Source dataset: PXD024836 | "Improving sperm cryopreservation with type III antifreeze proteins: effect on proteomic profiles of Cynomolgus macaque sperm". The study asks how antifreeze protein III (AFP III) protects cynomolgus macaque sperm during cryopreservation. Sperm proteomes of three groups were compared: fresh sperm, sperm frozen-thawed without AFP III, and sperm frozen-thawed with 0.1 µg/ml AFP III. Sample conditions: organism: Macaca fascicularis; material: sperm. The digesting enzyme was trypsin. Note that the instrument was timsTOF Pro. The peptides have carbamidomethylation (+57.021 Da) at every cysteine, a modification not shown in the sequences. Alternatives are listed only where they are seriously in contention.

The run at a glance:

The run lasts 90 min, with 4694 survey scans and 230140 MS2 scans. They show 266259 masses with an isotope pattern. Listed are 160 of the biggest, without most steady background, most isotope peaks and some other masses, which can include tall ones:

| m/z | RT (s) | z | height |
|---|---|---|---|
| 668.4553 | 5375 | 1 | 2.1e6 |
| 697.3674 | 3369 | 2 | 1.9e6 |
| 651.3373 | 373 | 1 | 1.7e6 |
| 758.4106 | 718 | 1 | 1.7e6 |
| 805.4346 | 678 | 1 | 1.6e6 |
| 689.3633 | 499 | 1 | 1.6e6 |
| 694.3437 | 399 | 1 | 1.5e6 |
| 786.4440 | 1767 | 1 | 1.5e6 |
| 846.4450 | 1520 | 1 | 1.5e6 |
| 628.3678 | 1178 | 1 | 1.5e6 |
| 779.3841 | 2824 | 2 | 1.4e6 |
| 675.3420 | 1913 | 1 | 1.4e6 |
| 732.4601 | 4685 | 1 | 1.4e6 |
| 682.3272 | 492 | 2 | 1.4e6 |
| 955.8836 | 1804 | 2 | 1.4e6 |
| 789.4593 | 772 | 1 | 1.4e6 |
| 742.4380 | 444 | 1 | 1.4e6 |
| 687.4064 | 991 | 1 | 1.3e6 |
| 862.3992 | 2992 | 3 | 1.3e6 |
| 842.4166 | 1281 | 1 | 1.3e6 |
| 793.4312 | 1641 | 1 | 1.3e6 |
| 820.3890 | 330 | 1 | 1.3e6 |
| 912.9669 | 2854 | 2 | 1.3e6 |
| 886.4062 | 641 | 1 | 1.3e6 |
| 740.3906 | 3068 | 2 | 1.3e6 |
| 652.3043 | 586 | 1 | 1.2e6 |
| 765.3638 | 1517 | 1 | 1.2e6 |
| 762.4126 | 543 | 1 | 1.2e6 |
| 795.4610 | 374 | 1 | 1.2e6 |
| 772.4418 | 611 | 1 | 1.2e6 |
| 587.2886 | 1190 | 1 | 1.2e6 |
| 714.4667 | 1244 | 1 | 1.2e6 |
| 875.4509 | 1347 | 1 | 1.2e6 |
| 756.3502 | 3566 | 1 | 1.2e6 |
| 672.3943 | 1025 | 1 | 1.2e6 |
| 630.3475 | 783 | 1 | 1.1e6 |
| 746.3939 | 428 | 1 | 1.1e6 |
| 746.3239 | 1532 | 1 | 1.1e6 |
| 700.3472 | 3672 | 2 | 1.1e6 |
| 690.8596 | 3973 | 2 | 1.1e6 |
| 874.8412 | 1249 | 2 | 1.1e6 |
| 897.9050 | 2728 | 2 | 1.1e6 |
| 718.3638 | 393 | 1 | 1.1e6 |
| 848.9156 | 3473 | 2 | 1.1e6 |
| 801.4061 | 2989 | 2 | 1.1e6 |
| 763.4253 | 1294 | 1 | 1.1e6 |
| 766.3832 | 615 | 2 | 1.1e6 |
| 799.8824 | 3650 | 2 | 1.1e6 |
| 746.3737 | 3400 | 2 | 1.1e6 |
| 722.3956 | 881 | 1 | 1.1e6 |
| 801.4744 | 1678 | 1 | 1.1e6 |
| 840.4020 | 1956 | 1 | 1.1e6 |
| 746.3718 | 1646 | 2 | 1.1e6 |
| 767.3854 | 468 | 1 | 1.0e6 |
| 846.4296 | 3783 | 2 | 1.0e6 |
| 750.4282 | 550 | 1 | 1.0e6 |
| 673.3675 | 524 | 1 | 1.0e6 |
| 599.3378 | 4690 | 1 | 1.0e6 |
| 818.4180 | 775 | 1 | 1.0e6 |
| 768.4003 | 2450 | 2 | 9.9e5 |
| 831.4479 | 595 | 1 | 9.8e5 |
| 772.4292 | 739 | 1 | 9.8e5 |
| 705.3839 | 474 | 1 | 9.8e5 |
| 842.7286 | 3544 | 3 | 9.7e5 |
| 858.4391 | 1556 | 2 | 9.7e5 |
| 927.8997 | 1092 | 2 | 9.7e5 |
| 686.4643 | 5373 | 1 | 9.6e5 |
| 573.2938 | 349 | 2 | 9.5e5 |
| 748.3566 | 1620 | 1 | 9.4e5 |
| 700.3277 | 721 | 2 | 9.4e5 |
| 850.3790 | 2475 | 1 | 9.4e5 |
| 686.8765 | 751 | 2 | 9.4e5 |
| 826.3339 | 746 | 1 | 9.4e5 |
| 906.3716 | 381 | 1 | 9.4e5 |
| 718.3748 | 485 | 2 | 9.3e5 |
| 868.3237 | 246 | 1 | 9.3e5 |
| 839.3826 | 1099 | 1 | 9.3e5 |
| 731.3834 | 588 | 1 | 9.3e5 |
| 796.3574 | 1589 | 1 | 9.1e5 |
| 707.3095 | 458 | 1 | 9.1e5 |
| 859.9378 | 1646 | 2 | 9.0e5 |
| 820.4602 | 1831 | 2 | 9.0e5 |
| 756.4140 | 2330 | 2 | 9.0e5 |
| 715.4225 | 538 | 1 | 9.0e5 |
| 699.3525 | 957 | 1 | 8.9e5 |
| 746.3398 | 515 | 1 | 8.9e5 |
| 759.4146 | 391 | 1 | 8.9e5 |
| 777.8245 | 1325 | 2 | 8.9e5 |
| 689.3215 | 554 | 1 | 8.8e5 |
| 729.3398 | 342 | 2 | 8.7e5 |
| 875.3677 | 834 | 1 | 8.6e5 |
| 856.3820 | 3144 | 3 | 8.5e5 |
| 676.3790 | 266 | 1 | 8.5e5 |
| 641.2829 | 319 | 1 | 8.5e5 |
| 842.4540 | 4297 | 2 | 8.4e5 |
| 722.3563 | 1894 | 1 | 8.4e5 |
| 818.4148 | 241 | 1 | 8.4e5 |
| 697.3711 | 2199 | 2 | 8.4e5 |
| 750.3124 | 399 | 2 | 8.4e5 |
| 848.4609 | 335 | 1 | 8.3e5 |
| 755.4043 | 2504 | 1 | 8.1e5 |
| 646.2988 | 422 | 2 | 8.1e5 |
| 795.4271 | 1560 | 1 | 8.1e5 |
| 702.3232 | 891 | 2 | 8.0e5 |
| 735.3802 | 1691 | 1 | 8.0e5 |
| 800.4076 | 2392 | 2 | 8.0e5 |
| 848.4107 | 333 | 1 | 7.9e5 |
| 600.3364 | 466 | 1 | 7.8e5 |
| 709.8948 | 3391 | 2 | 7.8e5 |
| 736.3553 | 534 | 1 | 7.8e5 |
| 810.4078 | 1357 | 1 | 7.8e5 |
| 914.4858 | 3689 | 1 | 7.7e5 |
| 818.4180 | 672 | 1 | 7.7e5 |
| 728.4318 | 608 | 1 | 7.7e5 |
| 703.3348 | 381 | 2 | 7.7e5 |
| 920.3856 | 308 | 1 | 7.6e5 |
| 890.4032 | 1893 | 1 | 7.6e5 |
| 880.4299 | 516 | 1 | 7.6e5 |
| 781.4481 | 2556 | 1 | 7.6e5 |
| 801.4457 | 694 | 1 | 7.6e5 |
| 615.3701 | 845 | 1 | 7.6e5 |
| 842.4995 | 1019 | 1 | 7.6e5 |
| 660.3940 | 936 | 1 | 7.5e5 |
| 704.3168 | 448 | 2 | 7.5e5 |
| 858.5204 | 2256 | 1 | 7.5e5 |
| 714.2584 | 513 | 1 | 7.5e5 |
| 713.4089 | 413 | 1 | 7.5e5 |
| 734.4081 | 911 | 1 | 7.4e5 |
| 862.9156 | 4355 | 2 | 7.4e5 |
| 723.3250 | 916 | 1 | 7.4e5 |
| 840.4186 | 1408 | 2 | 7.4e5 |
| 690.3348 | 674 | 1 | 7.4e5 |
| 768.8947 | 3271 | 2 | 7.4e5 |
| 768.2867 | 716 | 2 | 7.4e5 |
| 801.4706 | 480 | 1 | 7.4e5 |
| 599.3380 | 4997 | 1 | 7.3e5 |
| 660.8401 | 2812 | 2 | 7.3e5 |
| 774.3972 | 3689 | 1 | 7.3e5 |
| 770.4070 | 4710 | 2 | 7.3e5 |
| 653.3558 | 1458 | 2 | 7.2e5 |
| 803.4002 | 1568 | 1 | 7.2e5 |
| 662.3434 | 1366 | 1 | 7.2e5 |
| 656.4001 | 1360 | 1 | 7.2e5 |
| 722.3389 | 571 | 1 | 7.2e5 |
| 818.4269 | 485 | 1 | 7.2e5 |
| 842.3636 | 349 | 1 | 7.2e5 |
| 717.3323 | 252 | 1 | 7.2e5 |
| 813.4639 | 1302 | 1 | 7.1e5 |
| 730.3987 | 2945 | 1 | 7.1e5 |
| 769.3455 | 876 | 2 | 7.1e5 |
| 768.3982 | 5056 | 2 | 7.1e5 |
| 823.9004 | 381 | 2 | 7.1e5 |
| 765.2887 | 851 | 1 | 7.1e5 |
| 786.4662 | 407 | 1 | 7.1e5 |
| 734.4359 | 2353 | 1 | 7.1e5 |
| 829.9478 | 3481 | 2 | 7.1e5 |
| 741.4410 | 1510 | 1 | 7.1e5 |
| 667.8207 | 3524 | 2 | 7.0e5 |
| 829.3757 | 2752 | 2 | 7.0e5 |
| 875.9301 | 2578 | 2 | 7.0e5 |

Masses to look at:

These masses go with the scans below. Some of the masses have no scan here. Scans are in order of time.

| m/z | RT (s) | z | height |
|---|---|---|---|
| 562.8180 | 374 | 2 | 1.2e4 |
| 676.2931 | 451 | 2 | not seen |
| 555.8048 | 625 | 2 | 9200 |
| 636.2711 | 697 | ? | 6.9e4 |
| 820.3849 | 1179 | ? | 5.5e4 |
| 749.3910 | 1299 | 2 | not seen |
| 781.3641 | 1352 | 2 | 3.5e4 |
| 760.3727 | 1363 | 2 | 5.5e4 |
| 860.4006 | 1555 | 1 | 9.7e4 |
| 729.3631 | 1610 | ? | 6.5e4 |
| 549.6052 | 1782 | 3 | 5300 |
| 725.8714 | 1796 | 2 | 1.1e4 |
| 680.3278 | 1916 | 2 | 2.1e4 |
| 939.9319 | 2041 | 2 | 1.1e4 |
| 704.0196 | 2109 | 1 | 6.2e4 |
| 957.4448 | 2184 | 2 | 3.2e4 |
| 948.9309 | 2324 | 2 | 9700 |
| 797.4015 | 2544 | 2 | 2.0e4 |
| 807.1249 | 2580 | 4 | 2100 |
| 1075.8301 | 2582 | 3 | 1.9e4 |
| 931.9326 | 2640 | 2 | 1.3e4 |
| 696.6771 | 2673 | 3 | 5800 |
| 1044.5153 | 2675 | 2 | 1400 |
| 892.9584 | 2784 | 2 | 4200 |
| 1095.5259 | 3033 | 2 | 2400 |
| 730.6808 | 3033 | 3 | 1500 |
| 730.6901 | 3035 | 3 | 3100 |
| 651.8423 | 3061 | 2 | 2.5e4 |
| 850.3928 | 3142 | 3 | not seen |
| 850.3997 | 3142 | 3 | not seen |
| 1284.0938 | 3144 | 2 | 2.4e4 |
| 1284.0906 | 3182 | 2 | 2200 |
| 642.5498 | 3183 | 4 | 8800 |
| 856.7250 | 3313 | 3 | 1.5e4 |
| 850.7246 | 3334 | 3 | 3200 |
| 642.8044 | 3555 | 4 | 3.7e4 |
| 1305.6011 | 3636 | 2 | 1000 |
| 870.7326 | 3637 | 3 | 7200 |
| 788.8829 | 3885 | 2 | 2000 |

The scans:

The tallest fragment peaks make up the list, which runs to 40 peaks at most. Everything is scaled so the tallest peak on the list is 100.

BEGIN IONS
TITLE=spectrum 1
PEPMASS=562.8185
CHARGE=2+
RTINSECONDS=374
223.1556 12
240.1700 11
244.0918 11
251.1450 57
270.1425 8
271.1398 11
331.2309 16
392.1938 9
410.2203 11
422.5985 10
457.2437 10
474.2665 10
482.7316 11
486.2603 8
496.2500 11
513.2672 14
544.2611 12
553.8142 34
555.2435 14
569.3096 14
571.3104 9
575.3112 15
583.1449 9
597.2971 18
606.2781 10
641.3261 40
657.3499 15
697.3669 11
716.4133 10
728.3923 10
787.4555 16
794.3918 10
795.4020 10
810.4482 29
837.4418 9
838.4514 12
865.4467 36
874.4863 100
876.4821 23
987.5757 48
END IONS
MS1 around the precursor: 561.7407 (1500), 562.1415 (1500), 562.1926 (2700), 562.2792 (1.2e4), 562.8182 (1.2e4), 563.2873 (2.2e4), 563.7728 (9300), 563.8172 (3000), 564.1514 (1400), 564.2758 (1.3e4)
Matched peaks: nothing assigned
Likeliest peptide: no confident match

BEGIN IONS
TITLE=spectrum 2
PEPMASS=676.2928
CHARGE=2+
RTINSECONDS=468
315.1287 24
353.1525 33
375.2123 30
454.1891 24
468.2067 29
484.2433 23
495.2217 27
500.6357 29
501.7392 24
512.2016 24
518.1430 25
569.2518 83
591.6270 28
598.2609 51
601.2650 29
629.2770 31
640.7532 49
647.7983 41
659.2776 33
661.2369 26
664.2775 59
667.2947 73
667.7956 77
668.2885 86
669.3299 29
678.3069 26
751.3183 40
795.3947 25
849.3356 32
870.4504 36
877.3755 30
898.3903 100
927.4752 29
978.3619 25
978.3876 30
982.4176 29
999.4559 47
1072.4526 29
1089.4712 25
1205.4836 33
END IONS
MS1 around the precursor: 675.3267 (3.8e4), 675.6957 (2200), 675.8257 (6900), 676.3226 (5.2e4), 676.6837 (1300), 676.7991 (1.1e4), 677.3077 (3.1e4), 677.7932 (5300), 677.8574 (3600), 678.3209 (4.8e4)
Matched peaks:
664.28  y5
751.32  y6
898.39  y7
999.46  y8
353.15  b4
601.27  b6
1205.48  b11
982.42  y8-NH3
1072.45  b10-H2O
667.29  prec-H2O 2+
667.80  prec-NH3 2+
Likeliest peptide: ASGHTFSCELDK
Estimated probability: 0.65
Other contenders: none close

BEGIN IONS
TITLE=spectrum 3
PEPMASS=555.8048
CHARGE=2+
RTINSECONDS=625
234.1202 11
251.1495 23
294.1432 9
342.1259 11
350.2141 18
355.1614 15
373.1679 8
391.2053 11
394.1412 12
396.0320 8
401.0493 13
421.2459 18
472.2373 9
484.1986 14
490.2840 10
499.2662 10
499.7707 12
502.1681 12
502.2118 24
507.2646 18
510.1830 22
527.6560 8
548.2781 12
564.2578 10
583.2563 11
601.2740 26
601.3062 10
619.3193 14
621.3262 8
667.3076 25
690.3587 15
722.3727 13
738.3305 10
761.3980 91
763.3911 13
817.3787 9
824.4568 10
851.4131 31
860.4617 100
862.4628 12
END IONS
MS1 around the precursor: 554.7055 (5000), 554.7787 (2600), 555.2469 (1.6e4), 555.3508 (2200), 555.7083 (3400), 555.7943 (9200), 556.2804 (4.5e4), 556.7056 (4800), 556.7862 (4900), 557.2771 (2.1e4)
Matched peaks:
490.28  y4
619.32  y5
690.36  y6
761.40  y7
860.46  y8
499.27  y9 2+
251.15  b2
350.21  b3
421.25  b4
621.33  b6
722.37  b7
851.41  b8
601.31  y5-H2O
373.17  internal AAET
499.77  y9 2+ isotope
Likeliest peptide: LHVAAETEIK
Estimated probability: 0.99
Other contenders: none close

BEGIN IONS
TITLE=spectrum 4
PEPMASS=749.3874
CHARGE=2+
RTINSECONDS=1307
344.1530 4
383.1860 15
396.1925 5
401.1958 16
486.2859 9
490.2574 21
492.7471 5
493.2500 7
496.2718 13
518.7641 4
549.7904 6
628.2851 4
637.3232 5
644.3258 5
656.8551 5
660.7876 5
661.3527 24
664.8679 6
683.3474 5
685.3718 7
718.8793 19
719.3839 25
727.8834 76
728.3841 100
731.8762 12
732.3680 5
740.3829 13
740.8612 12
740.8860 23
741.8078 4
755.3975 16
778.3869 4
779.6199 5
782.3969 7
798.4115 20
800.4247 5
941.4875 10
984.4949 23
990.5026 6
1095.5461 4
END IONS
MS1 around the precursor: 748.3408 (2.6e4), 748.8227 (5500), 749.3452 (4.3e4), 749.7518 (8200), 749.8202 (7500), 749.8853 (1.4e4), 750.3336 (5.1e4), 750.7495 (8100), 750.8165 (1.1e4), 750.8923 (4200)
Matched peaks:
490.26  y4
661.35  y5
798.41  y6
984.49  y7
492.75  y7 2+
401.20  b4
1095.55  b9
644.33  y5-NH3
383.19  b4-H2O
496.27  b5-H2O
990.50  b8-H2O
740.38  prec-H2O 2+
740.86  prec-NH3 2+
344.15  internal SQQ
396.19  internal HK(carb)S
740.89  prec-H2O 2+ isotope
Likeliest peptide: EGLTLWHK(carb)SQQK
Estimated probability: 0.90
Other contenders: none close

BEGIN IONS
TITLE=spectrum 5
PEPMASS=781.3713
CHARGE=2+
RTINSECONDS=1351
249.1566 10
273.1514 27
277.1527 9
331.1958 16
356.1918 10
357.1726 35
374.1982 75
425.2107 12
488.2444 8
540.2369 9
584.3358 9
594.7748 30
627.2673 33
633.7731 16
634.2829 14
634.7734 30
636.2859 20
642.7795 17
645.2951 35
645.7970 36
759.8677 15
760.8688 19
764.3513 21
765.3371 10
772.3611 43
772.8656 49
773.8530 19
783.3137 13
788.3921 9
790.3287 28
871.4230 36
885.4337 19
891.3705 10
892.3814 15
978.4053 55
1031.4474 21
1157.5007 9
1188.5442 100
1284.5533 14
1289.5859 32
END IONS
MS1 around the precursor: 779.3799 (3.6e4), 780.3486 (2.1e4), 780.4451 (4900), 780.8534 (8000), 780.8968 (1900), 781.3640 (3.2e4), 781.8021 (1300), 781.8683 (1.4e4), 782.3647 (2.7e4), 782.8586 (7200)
Matched peaks:
425.21  y3
540.24  y4
627.27  y5
790.33  y6
891.37  y7
978.41  y8
1188.54  y10
594.77  y10 2+
1289.59  y11
645.30  y11 2+
273.15  b2
374.20  b3
584.34  b5
636.29  y11-H2O 2+
356.19  b3-H2O
357.17  b3-NH3
772.36  prec-H2O 2+
772.87  prec-NH3 2+
645.80  y11 2+ isotope
Likeliest peptide: TK(carb)TPISTYSDSYR
Estimated probability: 0.65
Other contenders: (carb)-TKTPISTYSDSYR (prob. 0.25)
The fragments leave the site open.

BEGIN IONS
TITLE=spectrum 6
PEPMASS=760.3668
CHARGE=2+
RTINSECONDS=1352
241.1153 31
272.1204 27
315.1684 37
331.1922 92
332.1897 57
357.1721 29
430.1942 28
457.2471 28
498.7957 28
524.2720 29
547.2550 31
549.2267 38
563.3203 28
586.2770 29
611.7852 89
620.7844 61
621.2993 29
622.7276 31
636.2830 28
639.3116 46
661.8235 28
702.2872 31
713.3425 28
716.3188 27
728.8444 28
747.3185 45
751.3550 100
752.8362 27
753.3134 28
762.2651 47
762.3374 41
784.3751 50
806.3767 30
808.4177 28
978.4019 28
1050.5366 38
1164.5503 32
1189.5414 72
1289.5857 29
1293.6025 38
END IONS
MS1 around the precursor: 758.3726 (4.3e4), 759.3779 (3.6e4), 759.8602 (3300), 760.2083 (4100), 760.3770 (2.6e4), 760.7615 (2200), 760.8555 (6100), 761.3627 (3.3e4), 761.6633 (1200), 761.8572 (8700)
Matched peaks:
978.40  y8
1289.59  y11
331.19  b3
586.28  y10-NH3 2+
1164.55  b11-NH3
751.36  prec-NH3 2+
Likeliest peptide: TKTPISTYSDSYR selected as M+1
Estimated probability: 0.40
Other contenders: none close

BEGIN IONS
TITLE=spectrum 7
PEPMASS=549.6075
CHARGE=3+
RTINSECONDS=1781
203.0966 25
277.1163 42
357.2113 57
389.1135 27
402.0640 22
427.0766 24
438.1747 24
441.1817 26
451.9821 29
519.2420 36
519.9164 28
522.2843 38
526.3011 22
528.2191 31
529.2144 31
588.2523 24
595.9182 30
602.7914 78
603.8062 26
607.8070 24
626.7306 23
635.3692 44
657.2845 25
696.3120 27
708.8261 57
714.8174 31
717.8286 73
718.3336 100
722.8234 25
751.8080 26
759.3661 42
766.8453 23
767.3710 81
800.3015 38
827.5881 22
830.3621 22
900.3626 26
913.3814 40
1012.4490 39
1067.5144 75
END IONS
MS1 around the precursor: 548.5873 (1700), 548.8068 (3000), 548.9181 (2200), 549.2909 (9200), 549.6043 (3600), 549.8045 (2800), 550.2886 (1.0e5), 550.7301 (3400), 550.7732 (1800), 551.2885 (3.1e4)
Matched peaks:
522.28  y4
635.37  y5
1067.51  y9
602.79  y10 2+
717.83  y12 2+
767.37  y13 2+
1012.45  b9
357.21  y3-H2O
708.83  y12-H2O 2+
519.24  internal ELFE
718.33  y12 2+ isotope
Likeliest peptide: LVTEHSESELFEVK
Estimated probability: 0.90
Other contenders: none close

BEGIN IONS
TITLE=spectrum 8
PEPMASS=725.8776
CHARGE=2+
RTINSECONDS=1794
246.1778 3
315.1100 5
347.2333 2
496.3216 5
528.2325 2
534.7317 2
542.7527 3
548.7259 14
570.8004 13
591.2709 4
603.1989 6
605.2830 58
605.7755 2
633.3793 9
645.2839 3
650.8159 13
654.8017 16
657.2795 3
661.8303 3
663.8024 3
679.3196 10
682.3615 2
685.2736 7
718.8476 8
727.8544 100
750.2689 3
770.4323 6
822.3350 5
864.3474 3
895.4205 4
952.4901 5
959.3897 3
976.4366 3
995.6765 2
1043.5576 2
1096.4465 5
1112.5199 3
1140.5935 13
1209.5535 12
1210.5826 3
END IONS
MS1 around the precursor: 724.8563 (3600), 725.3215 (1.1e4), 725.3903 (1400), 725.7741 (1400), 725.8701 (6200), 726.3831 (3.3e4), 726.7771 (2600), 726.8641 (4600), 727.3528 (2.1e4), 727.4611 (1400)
Matched peaks:
952.49  y8
1112.52  y9
605.28  y10 2+
661.83  y11 2+
Likeliest peptide: KIPCSEEFLLSK
Estimated probability: 0.90
Other contenders: none close

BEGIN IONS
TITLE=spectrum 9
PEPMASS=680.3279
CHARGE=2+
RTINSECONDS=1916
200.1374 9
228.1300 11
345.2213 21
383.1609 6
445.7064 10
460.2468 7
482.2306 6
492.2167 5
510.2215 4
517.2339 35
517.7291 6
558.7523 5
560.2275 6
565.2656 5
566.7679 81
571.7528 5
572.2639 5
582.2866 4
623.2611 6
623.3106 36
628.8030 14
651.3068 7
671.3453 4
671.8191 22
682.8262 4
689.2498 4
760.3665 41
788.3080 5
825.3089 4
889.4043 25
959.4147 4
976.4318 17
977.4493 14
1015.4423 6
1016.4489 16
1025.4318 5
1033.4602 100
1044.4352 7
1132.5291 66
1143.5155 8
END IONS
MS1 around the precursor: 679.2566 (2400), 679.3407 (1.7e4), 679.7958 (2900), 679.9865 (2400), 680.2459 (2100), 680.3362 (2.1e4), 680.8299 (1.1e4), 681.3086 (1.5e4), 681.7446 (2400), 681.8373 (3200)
Matched peaks:
345.22  y3
460.25  y4
623.31  y5
760.37  y6
889.40  y7
976.43  y8
1033.46  y9
517.23  y9 2+
1132.53  y10
566.77  y10 2+
228.13  b2
1015.44  b9
959.41  y8-NH3
582.29  b6-H2O
200.14  a2
671.82  prec-NH3 2+
Likeliest peptide: NIVGSEHYDVAR
Estimated probability: 0.99
Other contenders: none close

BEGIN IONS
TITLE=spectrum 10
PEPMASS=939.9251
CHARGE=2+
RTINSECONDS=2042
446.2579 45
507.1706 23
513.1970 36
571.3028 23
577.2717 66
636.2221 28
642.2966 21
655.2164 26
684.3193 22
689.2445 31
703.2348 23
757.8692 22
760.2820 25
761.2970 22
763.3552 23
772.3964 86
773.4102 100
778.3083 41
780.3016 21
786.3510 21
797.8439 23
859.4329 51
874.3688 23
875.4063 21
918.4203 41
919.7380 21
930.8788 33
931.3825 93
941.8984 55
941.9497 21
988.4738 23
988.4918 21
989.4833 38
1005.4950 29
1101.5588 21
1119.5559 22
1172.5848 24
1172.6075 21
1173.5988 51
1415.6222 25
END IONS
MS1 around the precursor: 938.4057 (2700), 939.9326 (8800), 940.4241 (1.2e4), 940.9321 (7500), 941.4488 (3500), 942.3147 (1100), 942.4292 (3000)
Matched peaks:
577.27  y5
875.41  y17 2+
Likeliest peptide: EEDATLSSPAVAMPTM(ox)GR
Estimated probability: 0.60
Other contenders: none close

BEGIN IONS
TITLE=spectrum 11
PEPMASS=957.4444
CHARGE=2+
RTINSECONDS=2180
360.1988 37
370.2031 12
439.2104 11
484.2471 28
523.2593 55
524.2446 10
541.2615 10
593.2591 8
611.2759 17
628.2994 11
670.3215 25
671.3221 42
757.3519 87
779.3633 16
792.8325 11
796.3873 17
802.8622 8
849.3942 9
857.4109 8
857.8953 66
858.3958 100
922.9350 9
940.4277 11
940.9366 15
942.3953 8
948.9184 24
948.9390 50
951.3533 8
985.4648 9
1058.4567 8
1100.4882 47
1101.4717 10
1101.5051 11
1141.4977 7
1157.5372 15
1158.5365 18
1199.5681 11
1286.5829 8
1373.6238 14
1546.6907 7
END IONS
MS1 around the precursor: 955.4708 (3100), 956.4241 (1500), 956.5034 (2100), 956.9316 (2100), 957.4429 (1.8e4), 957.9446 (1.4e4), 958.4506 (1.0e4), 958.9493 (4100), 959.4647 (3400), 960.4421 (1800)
Matched peaks:
360.20  y3
523.26  y4
670.32  y5
757.35  y6
985.46  y8
1100.49  y9
1199.57  y10
1286.58  y11
1373.62  y12
857.90  y16 2+
370.20  b4
484.25  b5
541.26  b6
628.30  b7
1058.46  b11
1157.54  b12
792.83  y15-NH3 2+
849.39  y16-NH3 2+
524.24  b6-NH3
611.28  b7-NH3
796.39  b9-H2O
948.94  prec-NH3 2+
858.40  y16 2+ isotope
1158.54  b12 isotope
Likeliest peptide: AQLGNGSSVDEVSFYANR
Estimated probability: 0.99
Other contenders: none close

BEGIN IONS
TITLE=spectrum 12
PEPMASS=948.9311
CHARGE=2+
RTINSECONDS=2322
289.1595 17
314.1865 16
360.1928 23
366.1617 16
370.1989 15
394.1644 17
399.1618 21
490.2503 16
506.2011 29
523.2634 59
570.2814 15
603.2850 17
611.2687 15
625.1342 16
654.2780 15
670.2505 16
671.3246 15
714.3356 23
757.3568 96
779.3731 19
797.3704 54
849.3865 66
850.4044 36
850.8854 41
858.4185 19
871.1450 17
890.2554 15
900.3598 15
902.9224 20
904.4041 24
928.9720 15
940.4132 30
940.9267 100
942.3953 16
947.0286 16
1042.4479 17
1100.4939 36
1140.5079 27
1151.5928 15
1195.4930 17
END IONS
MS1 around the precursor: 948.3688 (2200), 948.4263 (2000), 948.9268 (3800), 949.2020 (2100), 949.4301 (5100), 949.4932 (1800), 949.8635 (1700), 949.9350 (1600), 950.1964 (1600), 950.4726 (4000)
Matched peaks:
289.16  y2
360.19  y3
523.26  y4
757.36  y6
1100.49  y9
849.39  y16 2+
611.27  b7
797.37  b9
1140.51  b12
904.40  y17-H2O 2+
940.41  prec-NH3 2+
Likeliest peptide: AQLGN(-nh3)GSSVDEVSFYANR
Estimated probability: 0.30
Other contenders: AQ(-nh3)LGNGSSVDEVSFYANR (prob. 0.05)
The fragments leave the site open.

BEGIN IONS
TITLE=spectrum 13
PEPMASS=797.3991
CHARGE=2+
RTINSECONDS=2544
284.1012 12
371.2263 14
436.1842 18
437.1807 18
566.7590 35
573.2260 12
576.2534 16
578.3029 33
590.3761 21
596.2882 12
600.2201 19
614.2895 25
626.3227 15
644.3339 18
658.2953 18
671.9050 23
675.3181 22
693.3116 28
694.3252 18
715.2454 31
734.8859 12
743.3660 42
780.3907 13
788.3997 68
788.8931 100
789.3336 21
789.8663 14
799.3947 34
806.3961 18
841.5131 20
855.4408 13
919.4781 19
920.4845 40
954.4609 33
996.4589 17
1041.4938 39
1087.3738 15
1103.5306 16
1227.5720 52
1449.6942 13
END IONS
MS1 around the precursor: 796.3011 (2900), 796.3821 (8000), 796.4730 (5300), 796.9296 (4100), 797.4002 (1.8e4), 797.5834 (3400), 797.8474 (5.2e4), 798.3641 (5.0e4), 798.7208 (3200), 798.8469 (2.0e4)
Matched peaks:
693.31  y6
806.40  y7
919.48  y8
578.30  y10 2+
576.25  b4
675.32  b5
788.40  b6
658.30  b5-NH3
788.89  prec-NH3 2+
Likeliest peptide: QYFHVILTEMANK
Estimated probability: 0.90
Other contenders: none close

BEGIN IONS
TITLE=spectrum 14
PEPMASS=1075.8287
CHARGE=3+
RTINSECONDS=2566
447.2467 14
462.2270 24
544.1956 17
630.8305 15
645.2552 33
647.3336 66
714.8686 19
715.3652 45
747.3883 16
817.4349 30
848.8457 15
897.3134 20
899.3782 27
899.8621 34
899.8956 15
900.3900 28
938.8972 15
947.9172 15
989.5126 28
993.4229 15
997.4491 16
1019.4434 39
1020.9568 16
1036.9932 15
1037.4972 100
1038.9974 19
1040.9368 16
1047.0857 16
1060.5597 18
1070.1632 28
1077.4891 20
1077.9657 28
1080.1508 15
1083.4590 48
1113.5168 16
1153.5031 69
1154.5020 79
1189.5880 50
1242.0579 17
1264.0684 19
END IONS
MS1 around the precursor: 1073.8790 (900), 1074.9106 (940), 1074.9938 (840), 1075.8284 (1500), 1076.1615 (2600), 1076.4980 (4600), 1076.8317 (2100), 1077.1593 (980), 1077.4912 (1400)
Matched peaks:
447.25  y4
647.33  y6
817.43  y8
989.51  y10
1060.56  y11
1189.59  y12
630.83  y13 2+
714.87  y15 2+
1036.99  y21 2+
1153.50  b10
848.85  b15 2+
899.38  b16 2+
947.92  b17 2+
1083.46  b20 2+
1154.50  b22 2+
544.20  b5-H2O
938.90  b17-H2O 2+
1070.16  prec-NH3 3+
Likeliest peptide: SDEETHVQVQPSTEETPAAEAATAVAENSVK
Estimated probability: 0.90
Other contenders: none close

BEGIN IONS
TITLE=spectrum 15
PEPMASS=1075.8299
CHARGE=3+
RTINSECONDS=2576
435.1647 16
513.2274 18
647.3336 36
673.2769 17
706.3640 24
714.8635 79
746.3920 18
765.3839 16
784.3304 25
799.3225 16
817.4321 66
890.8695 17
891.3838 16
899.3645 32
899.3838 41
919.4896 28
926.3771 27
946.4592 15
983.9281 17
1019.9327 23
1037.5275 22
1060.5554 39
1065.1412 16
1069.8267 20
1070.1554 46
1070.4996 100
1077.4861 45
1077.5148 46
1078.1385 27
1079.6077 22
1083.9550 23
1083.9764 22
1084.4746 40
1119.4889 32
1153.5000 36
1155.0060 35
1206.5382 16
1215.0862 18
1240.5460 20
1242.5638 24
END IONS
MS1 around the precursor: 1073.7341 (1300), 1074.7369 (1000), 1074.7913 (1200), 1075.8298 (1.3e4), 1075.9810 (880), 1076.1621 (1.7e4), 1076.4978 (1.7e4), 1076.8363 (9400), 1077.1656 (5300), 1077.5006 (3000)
Same precursor as scan 14 and at about the same time. Recurring here: that scan's b10, b16 2+, y6, y8, y11 and y15 2+.
Matched peaks:
647.33  y6
746.39  y7
817.43  y8
1060.56  y11
714.86  y15 2+
765.38  y16 2+
926.38  b8
513.23  b9 2+
1153.50  b10
784.33  b14 2+
899.38  b16 2+
1240.55  b24 2+
890.87  b16-NH3 2+
1069.83  prec-H2O 3+
1070.16  prec-NH3 3+
Likeliest peptide: SDEETHVQVQPSTEETPAAEAATAVAENSVK
Estimated probability: 0.90
Other contenders: none close

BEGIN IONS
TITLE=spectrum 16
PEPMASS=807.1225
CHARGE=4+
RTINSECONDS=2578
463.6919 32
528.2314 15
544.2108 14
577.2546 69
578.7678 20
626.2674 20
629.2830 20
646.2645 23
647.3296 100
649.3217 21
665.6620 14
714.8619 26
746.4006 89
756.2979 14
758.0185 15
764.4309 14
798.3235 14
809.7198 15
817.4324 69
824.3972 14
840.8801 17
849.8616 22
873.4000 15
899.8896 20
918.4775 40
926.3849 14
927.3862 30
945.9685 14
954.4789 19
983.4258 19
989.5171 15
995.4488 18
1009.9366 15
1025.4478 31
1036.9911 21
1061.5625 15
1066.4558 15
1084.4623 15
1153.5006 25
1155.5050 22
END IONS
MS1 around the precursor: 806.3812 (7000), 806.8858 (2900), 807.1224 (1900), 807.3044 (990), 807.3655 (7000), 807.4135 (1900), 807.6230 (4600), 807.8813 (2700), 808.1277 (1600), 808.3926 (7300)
Same neutral mass as scan 14, in a different charge state and at about the same time. Recurring here: scan 14's b10, y6, y8, y10, y15 2+ and y21 2+.
Matched peaks:
647.33  y6
746.40  y7
817.43  y8
918.48  y9
989.52  y10
714.86  y15 2+
1036.99  y21 2+
798.32  b7
926.38  b8
463.69  b8 2+
1025.45  b9
1153.50  b10
577.25  b10 2+
983.43  b18 2+
1009.94  b19-H2O 2+
Likeliest peptide: SDEETHVQVQPSTEETPAAEAATAVAENSVK
Estimated probability: 0.90
Other contenders: none close

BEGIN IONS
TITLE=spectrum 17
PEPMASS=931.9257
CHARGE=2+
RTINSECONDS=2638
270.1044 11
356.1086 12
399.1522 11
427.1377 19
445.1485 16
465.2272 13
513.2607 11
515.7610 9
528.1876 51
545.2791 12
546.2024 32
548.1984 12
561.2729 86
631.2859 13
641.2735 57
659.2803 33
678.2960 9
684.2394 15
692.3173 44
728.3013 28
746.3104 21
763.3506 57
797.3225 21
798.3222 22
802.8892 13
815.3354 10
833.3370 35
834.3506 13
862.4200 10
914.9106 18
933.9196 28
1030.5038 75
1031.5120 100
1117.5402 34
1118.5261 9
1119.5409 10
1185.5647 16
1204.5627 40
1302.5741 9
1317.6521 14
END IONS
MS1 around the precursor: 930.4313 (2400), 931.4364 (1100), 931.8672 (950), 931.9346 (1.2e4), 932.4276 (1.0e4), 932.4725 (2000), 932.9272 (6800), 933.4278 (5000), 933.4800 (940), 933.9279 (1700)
Matched peaks:
561.27  y5
692.32  y6
763.35  y7
862.42  y8
1030.50  y10
515.76  y10 2+
1117.54  y11
1204.56  y12
1317.65  y13
802.89  y16 2+
445.15  b4
546.20  b5
659.28  b6
746.31  b7
833.34  b8
1302.57  b13
356.11  b3-H2O
427.14  b4-H2O
528.19  b5-H2O
641.27  b6-H2O
728.30  b7-H2O
815.34  b8-H2O
631.29  a6
Likeliest peptide: EEDATLSSPAVAMPTMGR
Estimated probability: 0.99
Other contenders: none close

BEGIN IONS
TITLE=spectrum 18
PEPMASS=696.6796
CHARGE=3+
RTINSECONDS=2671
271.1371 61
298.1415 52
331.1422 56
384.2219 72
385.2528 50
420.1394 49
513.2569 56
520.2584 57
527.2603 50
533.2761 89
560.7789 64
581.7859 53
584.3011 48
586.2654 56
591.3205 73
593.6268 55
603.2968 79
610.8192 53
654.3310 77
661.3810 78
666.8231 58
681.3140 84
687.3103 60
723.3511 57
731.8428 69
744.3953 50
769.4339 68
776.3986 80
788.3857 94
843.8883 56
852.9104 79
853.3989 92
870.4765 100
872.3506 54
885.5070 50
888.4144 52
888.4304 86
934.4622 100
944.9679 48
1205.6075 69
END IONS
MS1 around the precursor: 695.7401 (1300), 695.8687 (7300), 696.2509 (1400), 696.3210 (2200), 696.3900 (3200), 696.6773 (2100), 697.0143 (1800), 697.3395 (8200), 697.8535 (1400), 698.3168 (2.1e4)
Matched peaks:
533.28  y4
661.38  y5
776.40  y6
934.46  y8
731.84  y13 2+
788.39  y14 2+
852.91  y15 2+
888.43  y16 2+
944.97  y17 2+
384.22  b5
513.26  b6
843.89  y15-H2O 2+
271.14  internal QAA
Likeliest peptide: GAALAELEEQAASADKPNFR
Estimated probability: 0.90
Other contenders: none close

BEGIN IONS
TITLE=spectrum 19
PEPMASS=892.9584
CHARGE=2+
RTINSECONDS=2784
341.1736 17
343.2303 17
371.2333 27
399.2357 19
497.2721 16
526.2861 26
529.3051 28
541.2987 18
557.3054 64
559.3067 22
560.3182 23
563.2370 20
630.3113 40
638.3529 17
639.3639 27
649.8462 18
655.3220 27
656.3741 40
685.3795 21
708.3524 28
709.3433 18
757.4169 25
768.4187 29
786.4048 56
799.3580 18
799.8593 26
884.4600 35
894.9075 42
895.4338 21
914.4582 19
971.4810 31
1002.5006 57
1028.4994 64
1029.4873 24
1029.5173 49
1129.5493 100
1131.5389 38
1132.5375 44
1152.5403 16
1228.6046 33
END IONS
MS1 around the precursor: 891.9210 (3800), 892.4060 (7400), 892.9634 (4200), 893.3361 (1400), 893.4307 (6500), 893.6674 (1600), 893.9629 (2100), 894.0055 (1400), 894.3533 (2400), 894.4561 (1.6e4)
Matched peaks:
371.23  y3
630.31  y6
786.40  y8
914.46  y9
971.48  y10
1028.50  y11
1129.55  y12
1228.60  y13
557.31  b5
656.37  b6
757.42  b7
638.35  b6-H2O
529.31  a5
884.46  prec-NH3 2+
399.24  internal LWV
Likeliest peptide: LGSLWVTGGQGVSGDPVR
Estimated probability: 0.90
Other contenders: none close

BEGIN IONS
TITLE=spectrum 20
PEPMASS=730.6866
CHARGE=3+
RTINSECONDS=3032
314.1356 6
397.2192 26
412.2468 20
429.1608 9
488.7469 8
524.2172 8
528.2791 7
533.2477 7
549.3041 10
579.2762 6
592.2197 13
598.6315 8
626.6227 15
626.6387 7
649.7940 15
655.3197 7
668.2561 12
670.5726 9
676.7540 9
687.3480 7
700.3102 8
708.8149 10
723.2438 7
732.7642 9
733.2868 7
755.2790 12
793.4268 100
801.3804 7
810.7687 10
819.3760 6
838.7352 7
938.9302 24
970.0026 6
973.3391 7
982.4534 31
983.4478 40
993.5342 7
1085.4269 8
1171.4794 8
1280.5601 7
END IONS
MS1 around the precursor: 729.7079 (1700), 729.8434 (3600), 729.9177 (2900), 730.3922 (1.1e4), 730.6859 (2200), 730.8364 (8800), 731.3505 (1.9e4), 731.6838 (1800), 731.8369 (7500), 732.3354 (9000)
Matched peaks:
412.25  y4
549.30  y5
793.43  y7
397.22  y7 2+
993.53  y9
938.93  y16 2+
982.45  y17 2+
655.32  b6
1280.56  b11-H2O
Likeliest peptide: LISPEDYYTDTVPFHPAPK
Estimated probability: 0.90
Other contenders: none close

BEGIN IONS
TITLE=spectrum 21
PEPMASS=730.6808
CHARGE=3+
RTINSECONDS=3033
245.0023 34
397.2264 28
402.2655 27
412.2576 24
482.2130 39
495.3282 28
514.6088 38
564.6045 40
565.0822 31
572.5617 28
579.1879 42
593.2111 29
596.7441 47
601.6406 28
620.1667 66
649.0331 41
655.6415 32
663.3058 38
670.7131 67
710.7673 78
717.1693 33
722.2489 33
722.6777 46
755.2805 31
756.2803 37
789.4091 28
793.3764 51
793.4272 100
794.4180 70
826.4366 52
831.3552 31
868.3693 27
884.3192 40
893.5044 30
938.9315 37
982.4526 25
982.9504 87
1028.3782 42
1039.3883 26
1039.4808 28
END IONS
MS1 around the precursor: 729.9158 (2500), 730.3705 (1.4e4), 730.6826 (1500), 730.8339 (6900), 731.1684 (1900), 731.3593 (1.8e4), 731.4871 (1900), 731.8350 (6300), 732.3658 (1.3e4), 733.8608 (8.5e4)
Same precursor as scan 20 and at about the same time. Shared peaks include scan 20's y4, y7, y7 2+, y16 2+ and y17 2+.
Matched peaks:
412.26  y4
793.43  y7
397.23  y7 2+
938.93  y16 2+
982.45  y17 2+
Likeliest peptide: LISPEDYYTDTVPFHPAPK
Estimated probability: 0.60
Other contenders: none close

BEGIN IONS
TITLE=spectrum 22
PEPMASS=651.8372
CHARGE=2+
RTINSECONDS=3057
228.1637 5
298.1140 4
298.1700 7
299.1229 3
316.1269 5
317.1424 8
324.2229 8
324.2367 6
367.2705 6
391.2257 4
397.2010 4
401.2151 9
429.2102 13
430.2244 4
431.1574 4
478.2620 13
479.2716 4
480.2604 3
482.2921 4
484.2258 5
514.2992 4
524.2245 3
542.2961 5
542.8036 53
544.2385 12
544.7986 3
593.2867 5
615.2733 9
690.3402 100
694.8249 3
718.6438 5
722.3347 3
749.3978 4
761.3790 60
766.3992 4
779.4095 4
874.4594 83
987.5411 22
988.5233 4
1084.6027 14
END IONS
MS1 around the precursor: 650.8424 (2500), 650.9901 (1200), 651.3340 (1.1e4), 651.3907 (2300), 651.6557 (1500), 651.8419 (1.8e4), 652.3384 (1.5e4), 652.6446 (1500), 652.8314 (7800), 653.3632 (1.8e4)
Matched peaks:
391.23  y3
478.26  y4
593.29  y5
690.34  y6
761.38  y7
874.46  y8
987.54  y9
1084.60  y10
542.80  y10 2+
316.13  b3
429.21  b4
542.30  b5
298.11  b3-H2O
401.22  a4
514.30  a5
298.17  internal SPL
324.22  internal PLL
397.20  internal LAPD
431.16  internal PDSM
544.24  internal PDSML
Likeliest peptide: MSPLLAPDSMLK
Estimated probability: 0.99
Other contenders: none close

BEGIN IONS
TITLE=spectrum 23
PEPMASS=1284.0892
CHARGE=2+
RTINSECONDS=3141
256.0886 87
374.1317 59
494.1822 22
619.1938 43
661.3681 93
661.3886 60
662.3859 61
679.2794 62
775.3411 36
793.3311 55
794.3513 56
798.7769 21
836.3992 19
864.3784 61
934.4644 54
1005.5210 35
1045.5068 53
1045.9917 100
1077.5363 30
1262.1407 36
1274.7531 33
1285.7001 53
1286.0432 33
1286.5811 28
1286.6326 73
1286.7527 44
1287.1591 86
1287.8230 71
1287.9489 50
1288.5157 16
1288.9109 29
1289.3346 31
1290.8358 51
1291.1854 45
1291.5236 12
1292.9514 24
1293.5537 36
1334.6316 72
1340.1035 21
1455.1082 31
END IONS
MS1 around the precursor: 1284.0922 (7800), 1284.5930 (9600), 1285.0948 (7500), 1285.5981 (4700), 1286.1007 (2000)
Matched peaks:
661.37  y5
934.46  y8
1005.52  y9
679.28  b7
775.34  b8-NH3
Likeliest peptide: YSNDGAALAELEEQAASADKPNFR
Estimated probability: 0.60
Other contenders: none close

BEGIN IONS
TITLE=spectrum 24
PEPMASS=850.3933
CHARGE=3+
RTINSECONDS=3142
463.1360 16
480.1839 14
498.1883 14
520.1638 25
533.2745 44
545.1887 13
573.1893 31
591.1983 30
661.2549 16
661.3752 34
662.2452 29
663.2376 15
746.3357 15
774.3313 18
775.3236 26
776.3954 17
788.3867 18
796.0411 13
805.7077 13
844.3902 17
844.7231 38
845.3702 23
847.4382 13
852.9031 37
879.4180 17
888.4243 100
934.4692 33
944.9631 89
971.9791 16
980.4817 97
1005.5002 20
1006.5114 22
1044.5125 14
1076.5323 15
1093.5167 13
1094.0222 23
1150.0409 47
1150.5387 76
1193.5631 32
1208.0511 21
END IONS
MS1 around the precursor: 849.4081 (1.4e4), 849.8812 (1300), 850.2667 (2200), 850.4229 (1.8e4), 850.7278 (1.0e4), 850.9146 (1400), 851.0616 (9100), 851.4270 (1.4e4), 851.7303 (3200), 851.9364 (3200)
Relative to scan 18, the neutral mass is about 461.14 Da heavier. Recurring here: scan 18's y4, y5, y6, y8, y14 2+, y15 2+, y16 2+ and y17 2+. Shifted by that mass: that scan's b5 to 845.37 (b9 here).
Matched peaks:
533.27  y4
661.38  y5
776.40  y6
847.44  y7
934.47  y8
1005.50  y9
1076.53  y10
788.39  y14 2+
852.90  y15 2+
888.42  y16 2+
944.96  y17 2+
980.48  y18 2+
1044.51  y20 2+
1150.04  y22 2+
1193.56  y23 2+
796.04  y23 3+
661.25  b7
774.33  b8
845.37  b9
879.42  y16-H2O 2+
971.98  y18-NH3 2+
573.19  b6-NH3
746.34  a8
844.39  prec-H2O 3+
844.72  prec-NH3 3+
1006.51  y9 isotope
1150.54  y22 2+ isotope
Likeliest peptide: YSND(-h2o)GAALAELEEQAASADKPNFR
Estimated probability: 0.75
Other contenders: YS(-h2o)NDGAALAELEEQAASADKPNFR (prob. 0.10)
The fragments leave the site open.

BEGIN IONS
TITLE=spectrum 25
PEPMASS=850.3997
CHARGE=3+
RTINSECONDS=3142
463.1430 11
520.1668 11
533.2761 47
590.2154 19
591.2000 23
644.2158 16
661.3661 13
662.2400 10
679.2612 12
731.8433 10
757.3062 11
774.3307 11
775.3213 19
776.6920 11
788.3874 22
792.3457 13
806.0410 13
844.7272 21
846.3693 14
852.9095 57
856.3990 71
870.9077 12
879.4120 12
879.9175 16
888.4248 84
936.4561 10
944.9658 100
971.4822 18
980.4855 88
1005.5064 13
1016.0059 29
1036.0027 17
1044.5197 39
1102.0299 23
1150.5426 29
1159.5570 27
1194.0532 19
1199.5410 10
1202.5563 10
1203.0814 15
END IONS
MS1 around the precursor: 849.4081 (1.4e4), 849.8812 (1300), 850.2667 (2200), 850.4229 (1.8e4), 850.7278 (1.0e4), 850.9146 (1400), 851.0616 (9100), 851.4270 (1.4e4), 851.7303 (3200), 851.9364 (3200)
Matched peaks: nothing assigned
Likeliest peptide: unassigned

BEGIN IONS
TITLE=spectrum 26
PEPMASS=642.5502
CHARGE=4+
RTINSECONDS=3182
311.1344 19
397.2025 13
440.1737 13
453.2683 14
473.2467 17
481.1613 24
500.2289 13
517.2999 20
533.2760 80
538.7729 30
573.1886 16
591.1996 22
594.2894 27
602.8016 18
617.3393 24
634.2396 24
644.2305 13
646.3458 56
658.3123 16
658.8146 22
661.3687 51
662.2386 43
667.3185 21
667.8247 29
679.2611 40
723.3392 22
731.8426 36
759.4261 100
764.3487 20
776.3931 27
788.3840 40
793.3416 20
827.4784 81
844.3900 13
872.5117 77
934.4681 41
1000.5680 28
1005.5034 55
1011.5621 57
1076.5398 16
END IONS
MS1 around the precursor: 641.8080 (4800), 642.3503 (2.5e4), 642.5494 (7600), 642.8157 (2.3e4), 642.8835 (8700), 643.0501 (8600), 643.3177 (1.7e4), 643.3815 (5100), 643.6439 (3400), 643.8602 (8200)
Relative to scan 18, the neutral mass is about 479.15 Da heavier. The peaks in common include scan 18's y4, y5, y6, y8, y13 2+ and y14 2+.
Matched peaks:
533.28  y4
661.37  y5
776.39  y6
934.47  y8
1005.50  y9
1076.54  y10
538.77  y10 2+
602.80  y11 2+
667.32  y12 2+
731.84  y13 2+
788.38  y14 2+
679.26  b7
594.29  y11-NH3 2+
658.31  y12-H2O 2+
658.81  y12-NH3 2+
844.39  y15-NH3 2+
591.20  b6-NH3
662.24  b7-NH3
500.23  internal LEEQ
667.82  y12 2+ isotope
Likeliest peptide: YSNDGAALAELEEQAASADKPNFR
Estimated probability: 0.90
Other contenders: none close
Probable second peptide in the scan: VALQLLETAVAR, charge 2, m/z 642.38; its peaks: y6 646.35, y7 759.43, y8 872.51, y9 1000.57

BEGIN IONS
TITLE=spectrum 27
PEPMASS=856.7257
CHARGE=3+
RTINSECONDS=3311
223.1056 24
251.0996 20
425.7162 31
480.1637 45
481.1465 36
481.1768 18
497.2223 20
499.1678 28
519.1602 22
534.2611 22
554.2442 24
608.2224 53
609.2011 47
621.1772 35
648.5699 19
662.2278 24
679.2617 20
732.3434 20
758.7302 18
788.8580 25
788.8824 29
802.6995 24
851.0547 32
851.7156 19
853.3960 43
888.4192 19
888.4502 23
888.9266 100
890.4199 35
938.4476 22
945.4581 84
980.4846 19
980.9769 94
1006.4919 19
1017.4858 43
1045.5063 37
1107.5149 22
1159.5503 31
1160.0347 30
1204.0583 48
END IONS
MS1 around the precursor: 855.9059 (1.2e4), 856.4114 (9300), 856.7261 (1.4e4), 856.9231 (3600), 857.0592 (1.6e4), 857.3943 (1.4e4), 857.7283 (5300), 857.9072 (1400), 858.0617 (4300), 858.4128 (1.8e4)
Compared with scan 26, this peptide measures about 0.98 Da heavier. The peaks in common include scan 26's b7. Shifted by that mass, divided by the ion's charge: scan 26's y4 to 534.26, y9 to 1006.49, y13 2+ to 732.34, y14 2+ to 788.88.
Matched peaks:
534.26  y4
1006.49  y9
732.34  y13 2+
788.88  y14 2+
853.40  y15 2+
888.93  y16 2+
945.46  y17 2+
980.98  y18 2+
1159.55  y22 2+
251.10  b2
480.16  b4
608.22  b6
679.26  b7
662.23  b7-NH3
223.11  a2
851.05  prec-NH3 3+
Likeliest peptide: YSNDGAALAELEEQAASADKPN(deam)FR
Estimated probability: 0.80
Other contenders: none close

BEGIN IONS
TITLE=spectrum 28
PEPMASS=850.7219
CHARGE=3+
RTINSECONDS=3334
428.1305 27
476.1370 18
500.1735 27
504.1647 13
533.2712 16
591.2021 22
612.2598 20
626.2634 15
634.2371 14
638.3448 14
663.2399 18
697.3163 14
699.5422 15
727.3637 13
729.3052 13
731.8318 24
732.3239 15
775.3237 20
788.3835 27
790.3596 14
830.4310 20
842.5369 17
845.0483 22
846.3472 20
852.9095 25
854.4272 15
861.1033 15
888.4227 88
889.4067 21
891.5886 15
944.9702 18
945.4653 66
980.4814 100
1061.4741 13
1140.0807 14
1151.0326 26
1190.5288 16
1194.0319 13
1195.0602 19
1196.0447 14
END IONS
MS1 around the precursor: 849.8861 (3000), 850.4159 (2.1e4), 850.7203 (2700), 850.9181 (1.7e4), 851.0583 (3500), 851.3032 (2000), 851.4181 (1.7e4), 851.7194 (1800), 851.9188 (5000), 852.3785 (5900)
Matched peaks:
533.27  y4
731.83  y13 2+
788.38  y14 2+
852.91  y15 2+
888.42  y16 2+
944.97  y17 2+
980.48  y18 2+
1194.03  y23 2+
591.20  b6
775.32  b8
846.35  b9
845.05  prec-NH3 3+
Likeliest peptide: YSN(-nh3)DGAALAELEEQAASADKPNFR
Estimated probability: 0.35
Other contenders: none close

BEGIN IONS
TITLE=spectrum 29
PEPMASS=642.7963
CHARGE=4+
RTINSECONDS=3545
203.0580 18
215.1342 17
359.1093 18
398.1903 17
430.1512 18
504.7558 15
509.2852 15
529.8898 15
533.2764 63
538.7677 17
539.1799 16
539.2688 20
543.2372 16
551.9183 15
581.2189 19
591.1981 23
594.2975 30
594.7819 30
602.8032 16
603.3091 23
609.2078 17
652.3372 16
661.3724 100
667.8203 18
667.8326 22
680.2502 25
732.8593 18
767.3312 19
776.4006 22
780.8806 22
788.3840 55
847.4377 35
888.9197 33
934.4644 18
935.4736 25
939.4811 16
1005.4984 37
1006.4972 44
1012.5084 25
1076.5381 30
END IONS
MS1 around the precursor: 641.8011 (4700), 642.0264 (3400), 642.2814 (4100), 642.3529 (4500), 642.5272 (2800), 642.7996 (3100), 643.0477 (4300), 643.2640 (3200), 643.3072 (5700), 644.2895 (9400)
Against scan 26, this peptide measures about 0.98 Da heavier. The peaks in common include that scan's y5, y6, y8, y9, y10, y10 2+, y11 2+ and y14 2+. Shifted by that mass: that scan's b7 to 680.25.
Matched peaks:
533.28  y4
661.37  y5
776.40  y6
847.44  y7
934.46  y8
1005.50  y9
1076.54  y10
538.77  y10 2+
602.80  y11 2+
788.38  y14 2+
609.21  b6
680.25  b7
594.30  y11-NH3 2+
591.20  b6-H2O
581.22  a6
539.27  y10 2+ isotope
603.31  y11 2+ isotope
1006.50  y9 isotope
Likeliest peptide: YSN(deam)DGAALAELEEQAASADKPNFR
Estimated probability: 0.80
Other contenders: none close

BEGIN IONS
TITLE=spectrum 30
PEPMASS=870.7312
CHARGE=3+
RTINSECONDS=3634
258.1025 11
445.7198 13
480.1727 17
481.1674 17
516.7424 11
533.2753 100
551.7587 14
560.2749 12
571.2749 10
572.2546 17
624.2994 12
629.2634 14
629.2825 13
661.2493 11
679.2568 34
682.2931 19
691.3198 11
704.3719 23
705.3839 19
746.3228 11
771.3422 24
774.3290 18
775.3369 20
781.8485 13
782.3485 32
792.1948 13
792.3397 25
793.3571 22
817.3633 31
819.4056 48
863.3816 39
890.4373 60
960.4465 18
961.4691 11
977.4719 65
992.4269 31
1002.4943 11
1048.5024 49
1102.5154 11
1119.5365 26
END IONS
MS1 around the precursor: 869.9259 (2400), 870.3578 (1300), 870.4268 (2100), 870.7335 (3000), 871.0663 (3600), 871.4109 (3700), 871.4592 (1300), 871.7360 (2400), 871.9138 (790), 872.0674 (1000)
Against scan 26, this peptide measures about 43.00 Da heavier. Shared peaks include that scan's b7 and y4. Shifted by that mass: scan 26's y5 to 704.37, y6 to 819.41, y8 to 977.47, y9 to 1048.50, y10 to 1119.54.
Matched peaks:
533.28  y4
704.37  y5
819.41  y6
890.44  y7
445.72  y7 2+
977.47  y8
1048.50  y9
1119.54  y10
560.27  y10 2+
624.30  y11 2+
480.17  b4
679.26  b7
792.34  b8
863.38  b9
992.43  b10
960.45  y8-NH3
1102.52  y10-NH3
551.76  y10-NH3 2+
661.25  b7-H2O
774.33  b8-H2O
258.10  internal EQ
Likeliest peptide: YSNDGAALAELEEQAASADK(carb)PNFR
Estimated probability: 0.90
Other contenders: none close

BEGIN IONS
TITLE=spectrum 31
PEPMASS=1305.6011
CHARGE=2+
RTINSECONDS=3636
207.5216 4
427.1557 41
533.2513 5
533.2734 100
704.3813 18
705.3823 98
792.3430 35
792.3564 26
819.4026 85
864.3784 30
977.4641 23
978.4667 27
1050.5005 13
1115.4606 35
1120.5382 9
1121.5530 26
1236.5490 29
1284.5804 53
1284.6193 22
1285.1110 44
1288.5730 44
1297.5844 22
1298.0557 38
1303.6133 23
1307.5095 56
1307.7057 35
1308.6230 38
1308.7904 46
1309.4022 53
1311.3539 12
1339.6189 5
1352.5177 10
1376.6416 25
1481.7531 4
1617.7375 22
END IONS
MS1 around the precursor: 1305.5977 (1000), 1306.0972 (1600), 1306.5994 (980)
Matched peaks:
533.27  y4
704.38  y5
819.40  y6
977.46  y8
1376.64  y12
792.36  b8
978.47  y8 isotope
Likeliest peptide: YSNDGAALAELEEQAASADK(carb)PNFR
Estimated probability: 0.40
Other contenders: none close

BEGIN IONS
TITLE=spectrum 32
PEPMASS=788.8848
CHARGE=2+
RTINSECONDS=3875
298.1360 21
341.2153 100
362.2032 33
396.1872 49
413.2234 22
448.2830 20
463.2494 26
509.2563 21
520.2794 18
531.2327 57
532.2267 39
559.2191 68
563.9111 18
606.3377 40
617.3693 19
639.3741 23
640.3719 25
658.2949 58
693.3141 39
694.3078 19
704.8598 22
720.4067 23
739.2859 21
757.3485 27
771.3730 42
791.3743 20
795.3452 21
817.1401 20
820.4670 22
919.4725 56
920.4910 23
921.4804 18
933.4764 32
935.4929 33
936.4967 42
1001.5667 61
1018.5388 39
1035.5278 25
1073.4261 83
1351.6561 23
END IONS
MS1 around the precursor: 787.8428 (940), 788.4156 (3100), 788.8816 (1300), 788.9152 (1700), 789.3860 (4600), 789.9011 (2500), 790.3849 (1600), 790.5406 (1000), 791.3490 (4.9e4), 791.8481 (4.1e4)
Against scan 13, this peptide measures about 17.03 Da lighter. Recurring here: that scan's y6. Moved by the same mass: scan 13's b4 to 559.22, b5 to 658.29, b6 to 771.37.
Matched peaks:
693.31  y6
559.22  b4
658.29  b5
771.37  b6
531.23  a4
Likeliest peptide: (pyro)-QYFHVILTEMANK
Estimated probability: 0.90
Other contenders: none close

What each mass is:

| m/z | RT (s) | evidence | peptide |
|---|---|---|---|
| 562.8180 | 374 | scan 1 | unassigned |
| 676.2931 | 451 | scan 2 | ASGHTFSCELDK (uncertain) |
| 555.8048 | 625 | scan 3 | LHVAAETEIK |
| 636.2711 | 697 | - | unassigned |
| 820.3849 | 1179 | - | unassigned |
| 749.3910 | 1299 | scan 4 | EGLTLWHK(carb)SQQK |
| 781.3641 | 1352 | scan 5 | TK(carb)TPISTYSDSYR (site uncertain) |
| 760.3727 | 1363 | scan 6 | TKTPISTYSDSYR selected as M+1 (only a guess) |
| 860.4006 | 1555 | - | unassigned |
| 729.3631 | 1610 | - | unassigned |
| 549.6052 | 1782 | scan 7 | LVTEHSESELFEVK |
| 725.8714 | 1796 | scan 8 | KIPCSEEFLLSK |
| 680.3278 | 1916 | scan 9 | NIVGSEHYDVAR |
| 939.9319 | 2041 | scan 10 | EEDATLSSPAVAMPTM(ox)GR (uncertain) |
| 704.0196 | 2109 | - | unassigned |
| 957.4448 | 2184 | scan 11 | AQLGNGSSVDEVSFYANR |
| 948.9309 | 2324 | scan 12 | AQLGN(-nh3)GSSVDEVSFYANR (only a guess) |
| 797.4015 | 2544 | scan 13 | QYFHVILTEMANK |
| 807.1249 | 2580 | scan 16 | SDEETHVQVQPSTEETPAAEAATAVAENSVK |
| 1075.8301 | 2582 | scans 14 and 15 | SDEETHVQVQPSTEETPAAEAATAVAENSVK |
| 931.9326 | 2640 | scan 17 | EEDATLSSPAVAMPTMGR |
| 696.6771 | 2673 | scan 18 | GAALAELEEQAASADKPNFR |
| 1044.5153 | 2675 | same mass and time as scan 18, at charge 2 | GAALAELEEQAASADKPNFR |
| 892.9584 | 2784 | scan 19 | LGSLWVTGGQGVSGDPVR |
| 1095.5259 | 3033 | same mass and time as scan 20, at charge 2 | LISPEDYYTDTVPFHPAPK |
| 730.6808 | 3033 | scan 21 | LISPEDYYTDTVPFHPAPK (uncertain) |
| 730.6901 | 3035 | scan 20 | LISPEDYYTDTVPFHPAPK |
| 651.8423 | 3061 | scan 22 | MSPLLAPDSMLK |
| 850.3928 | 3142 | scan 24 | YSND(-h2o)GAALAELEEQAASADKPNFR (site uncertain) |
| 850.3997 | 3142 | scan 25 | unassigned |
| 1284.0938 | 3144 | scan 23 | YSNDGAALAELEEQAASADKPNFR (uncertain) |
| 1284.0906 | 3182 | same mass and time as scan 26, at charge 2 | YSNDGAALAELEEQAASADKPNFR |
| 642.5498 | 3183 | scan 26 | YSNDGAALAELEEQAASADKPNFR |
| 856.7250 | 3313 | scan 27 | YSNDGAALAELEEQAASADKPN(deam)FR (uncertain) |
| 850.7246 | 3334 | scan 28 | YSN(-nh3)DGAALAELEEQAASADKPNFR (only a guess) |
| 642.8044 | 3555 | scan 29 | YSN(deam)DGAALAELEEQAASADKPNFR (uncertain) |
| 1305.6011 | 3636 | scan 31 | YSNDGAALAELEEQAASADK(carb)PNFR (only a guess) |
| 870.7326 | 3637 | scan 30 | YSNDGAALAELEEQAASADK(carb)PNFR |
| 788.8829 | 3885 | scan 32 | (pyro)-QYFHVILTEMANK |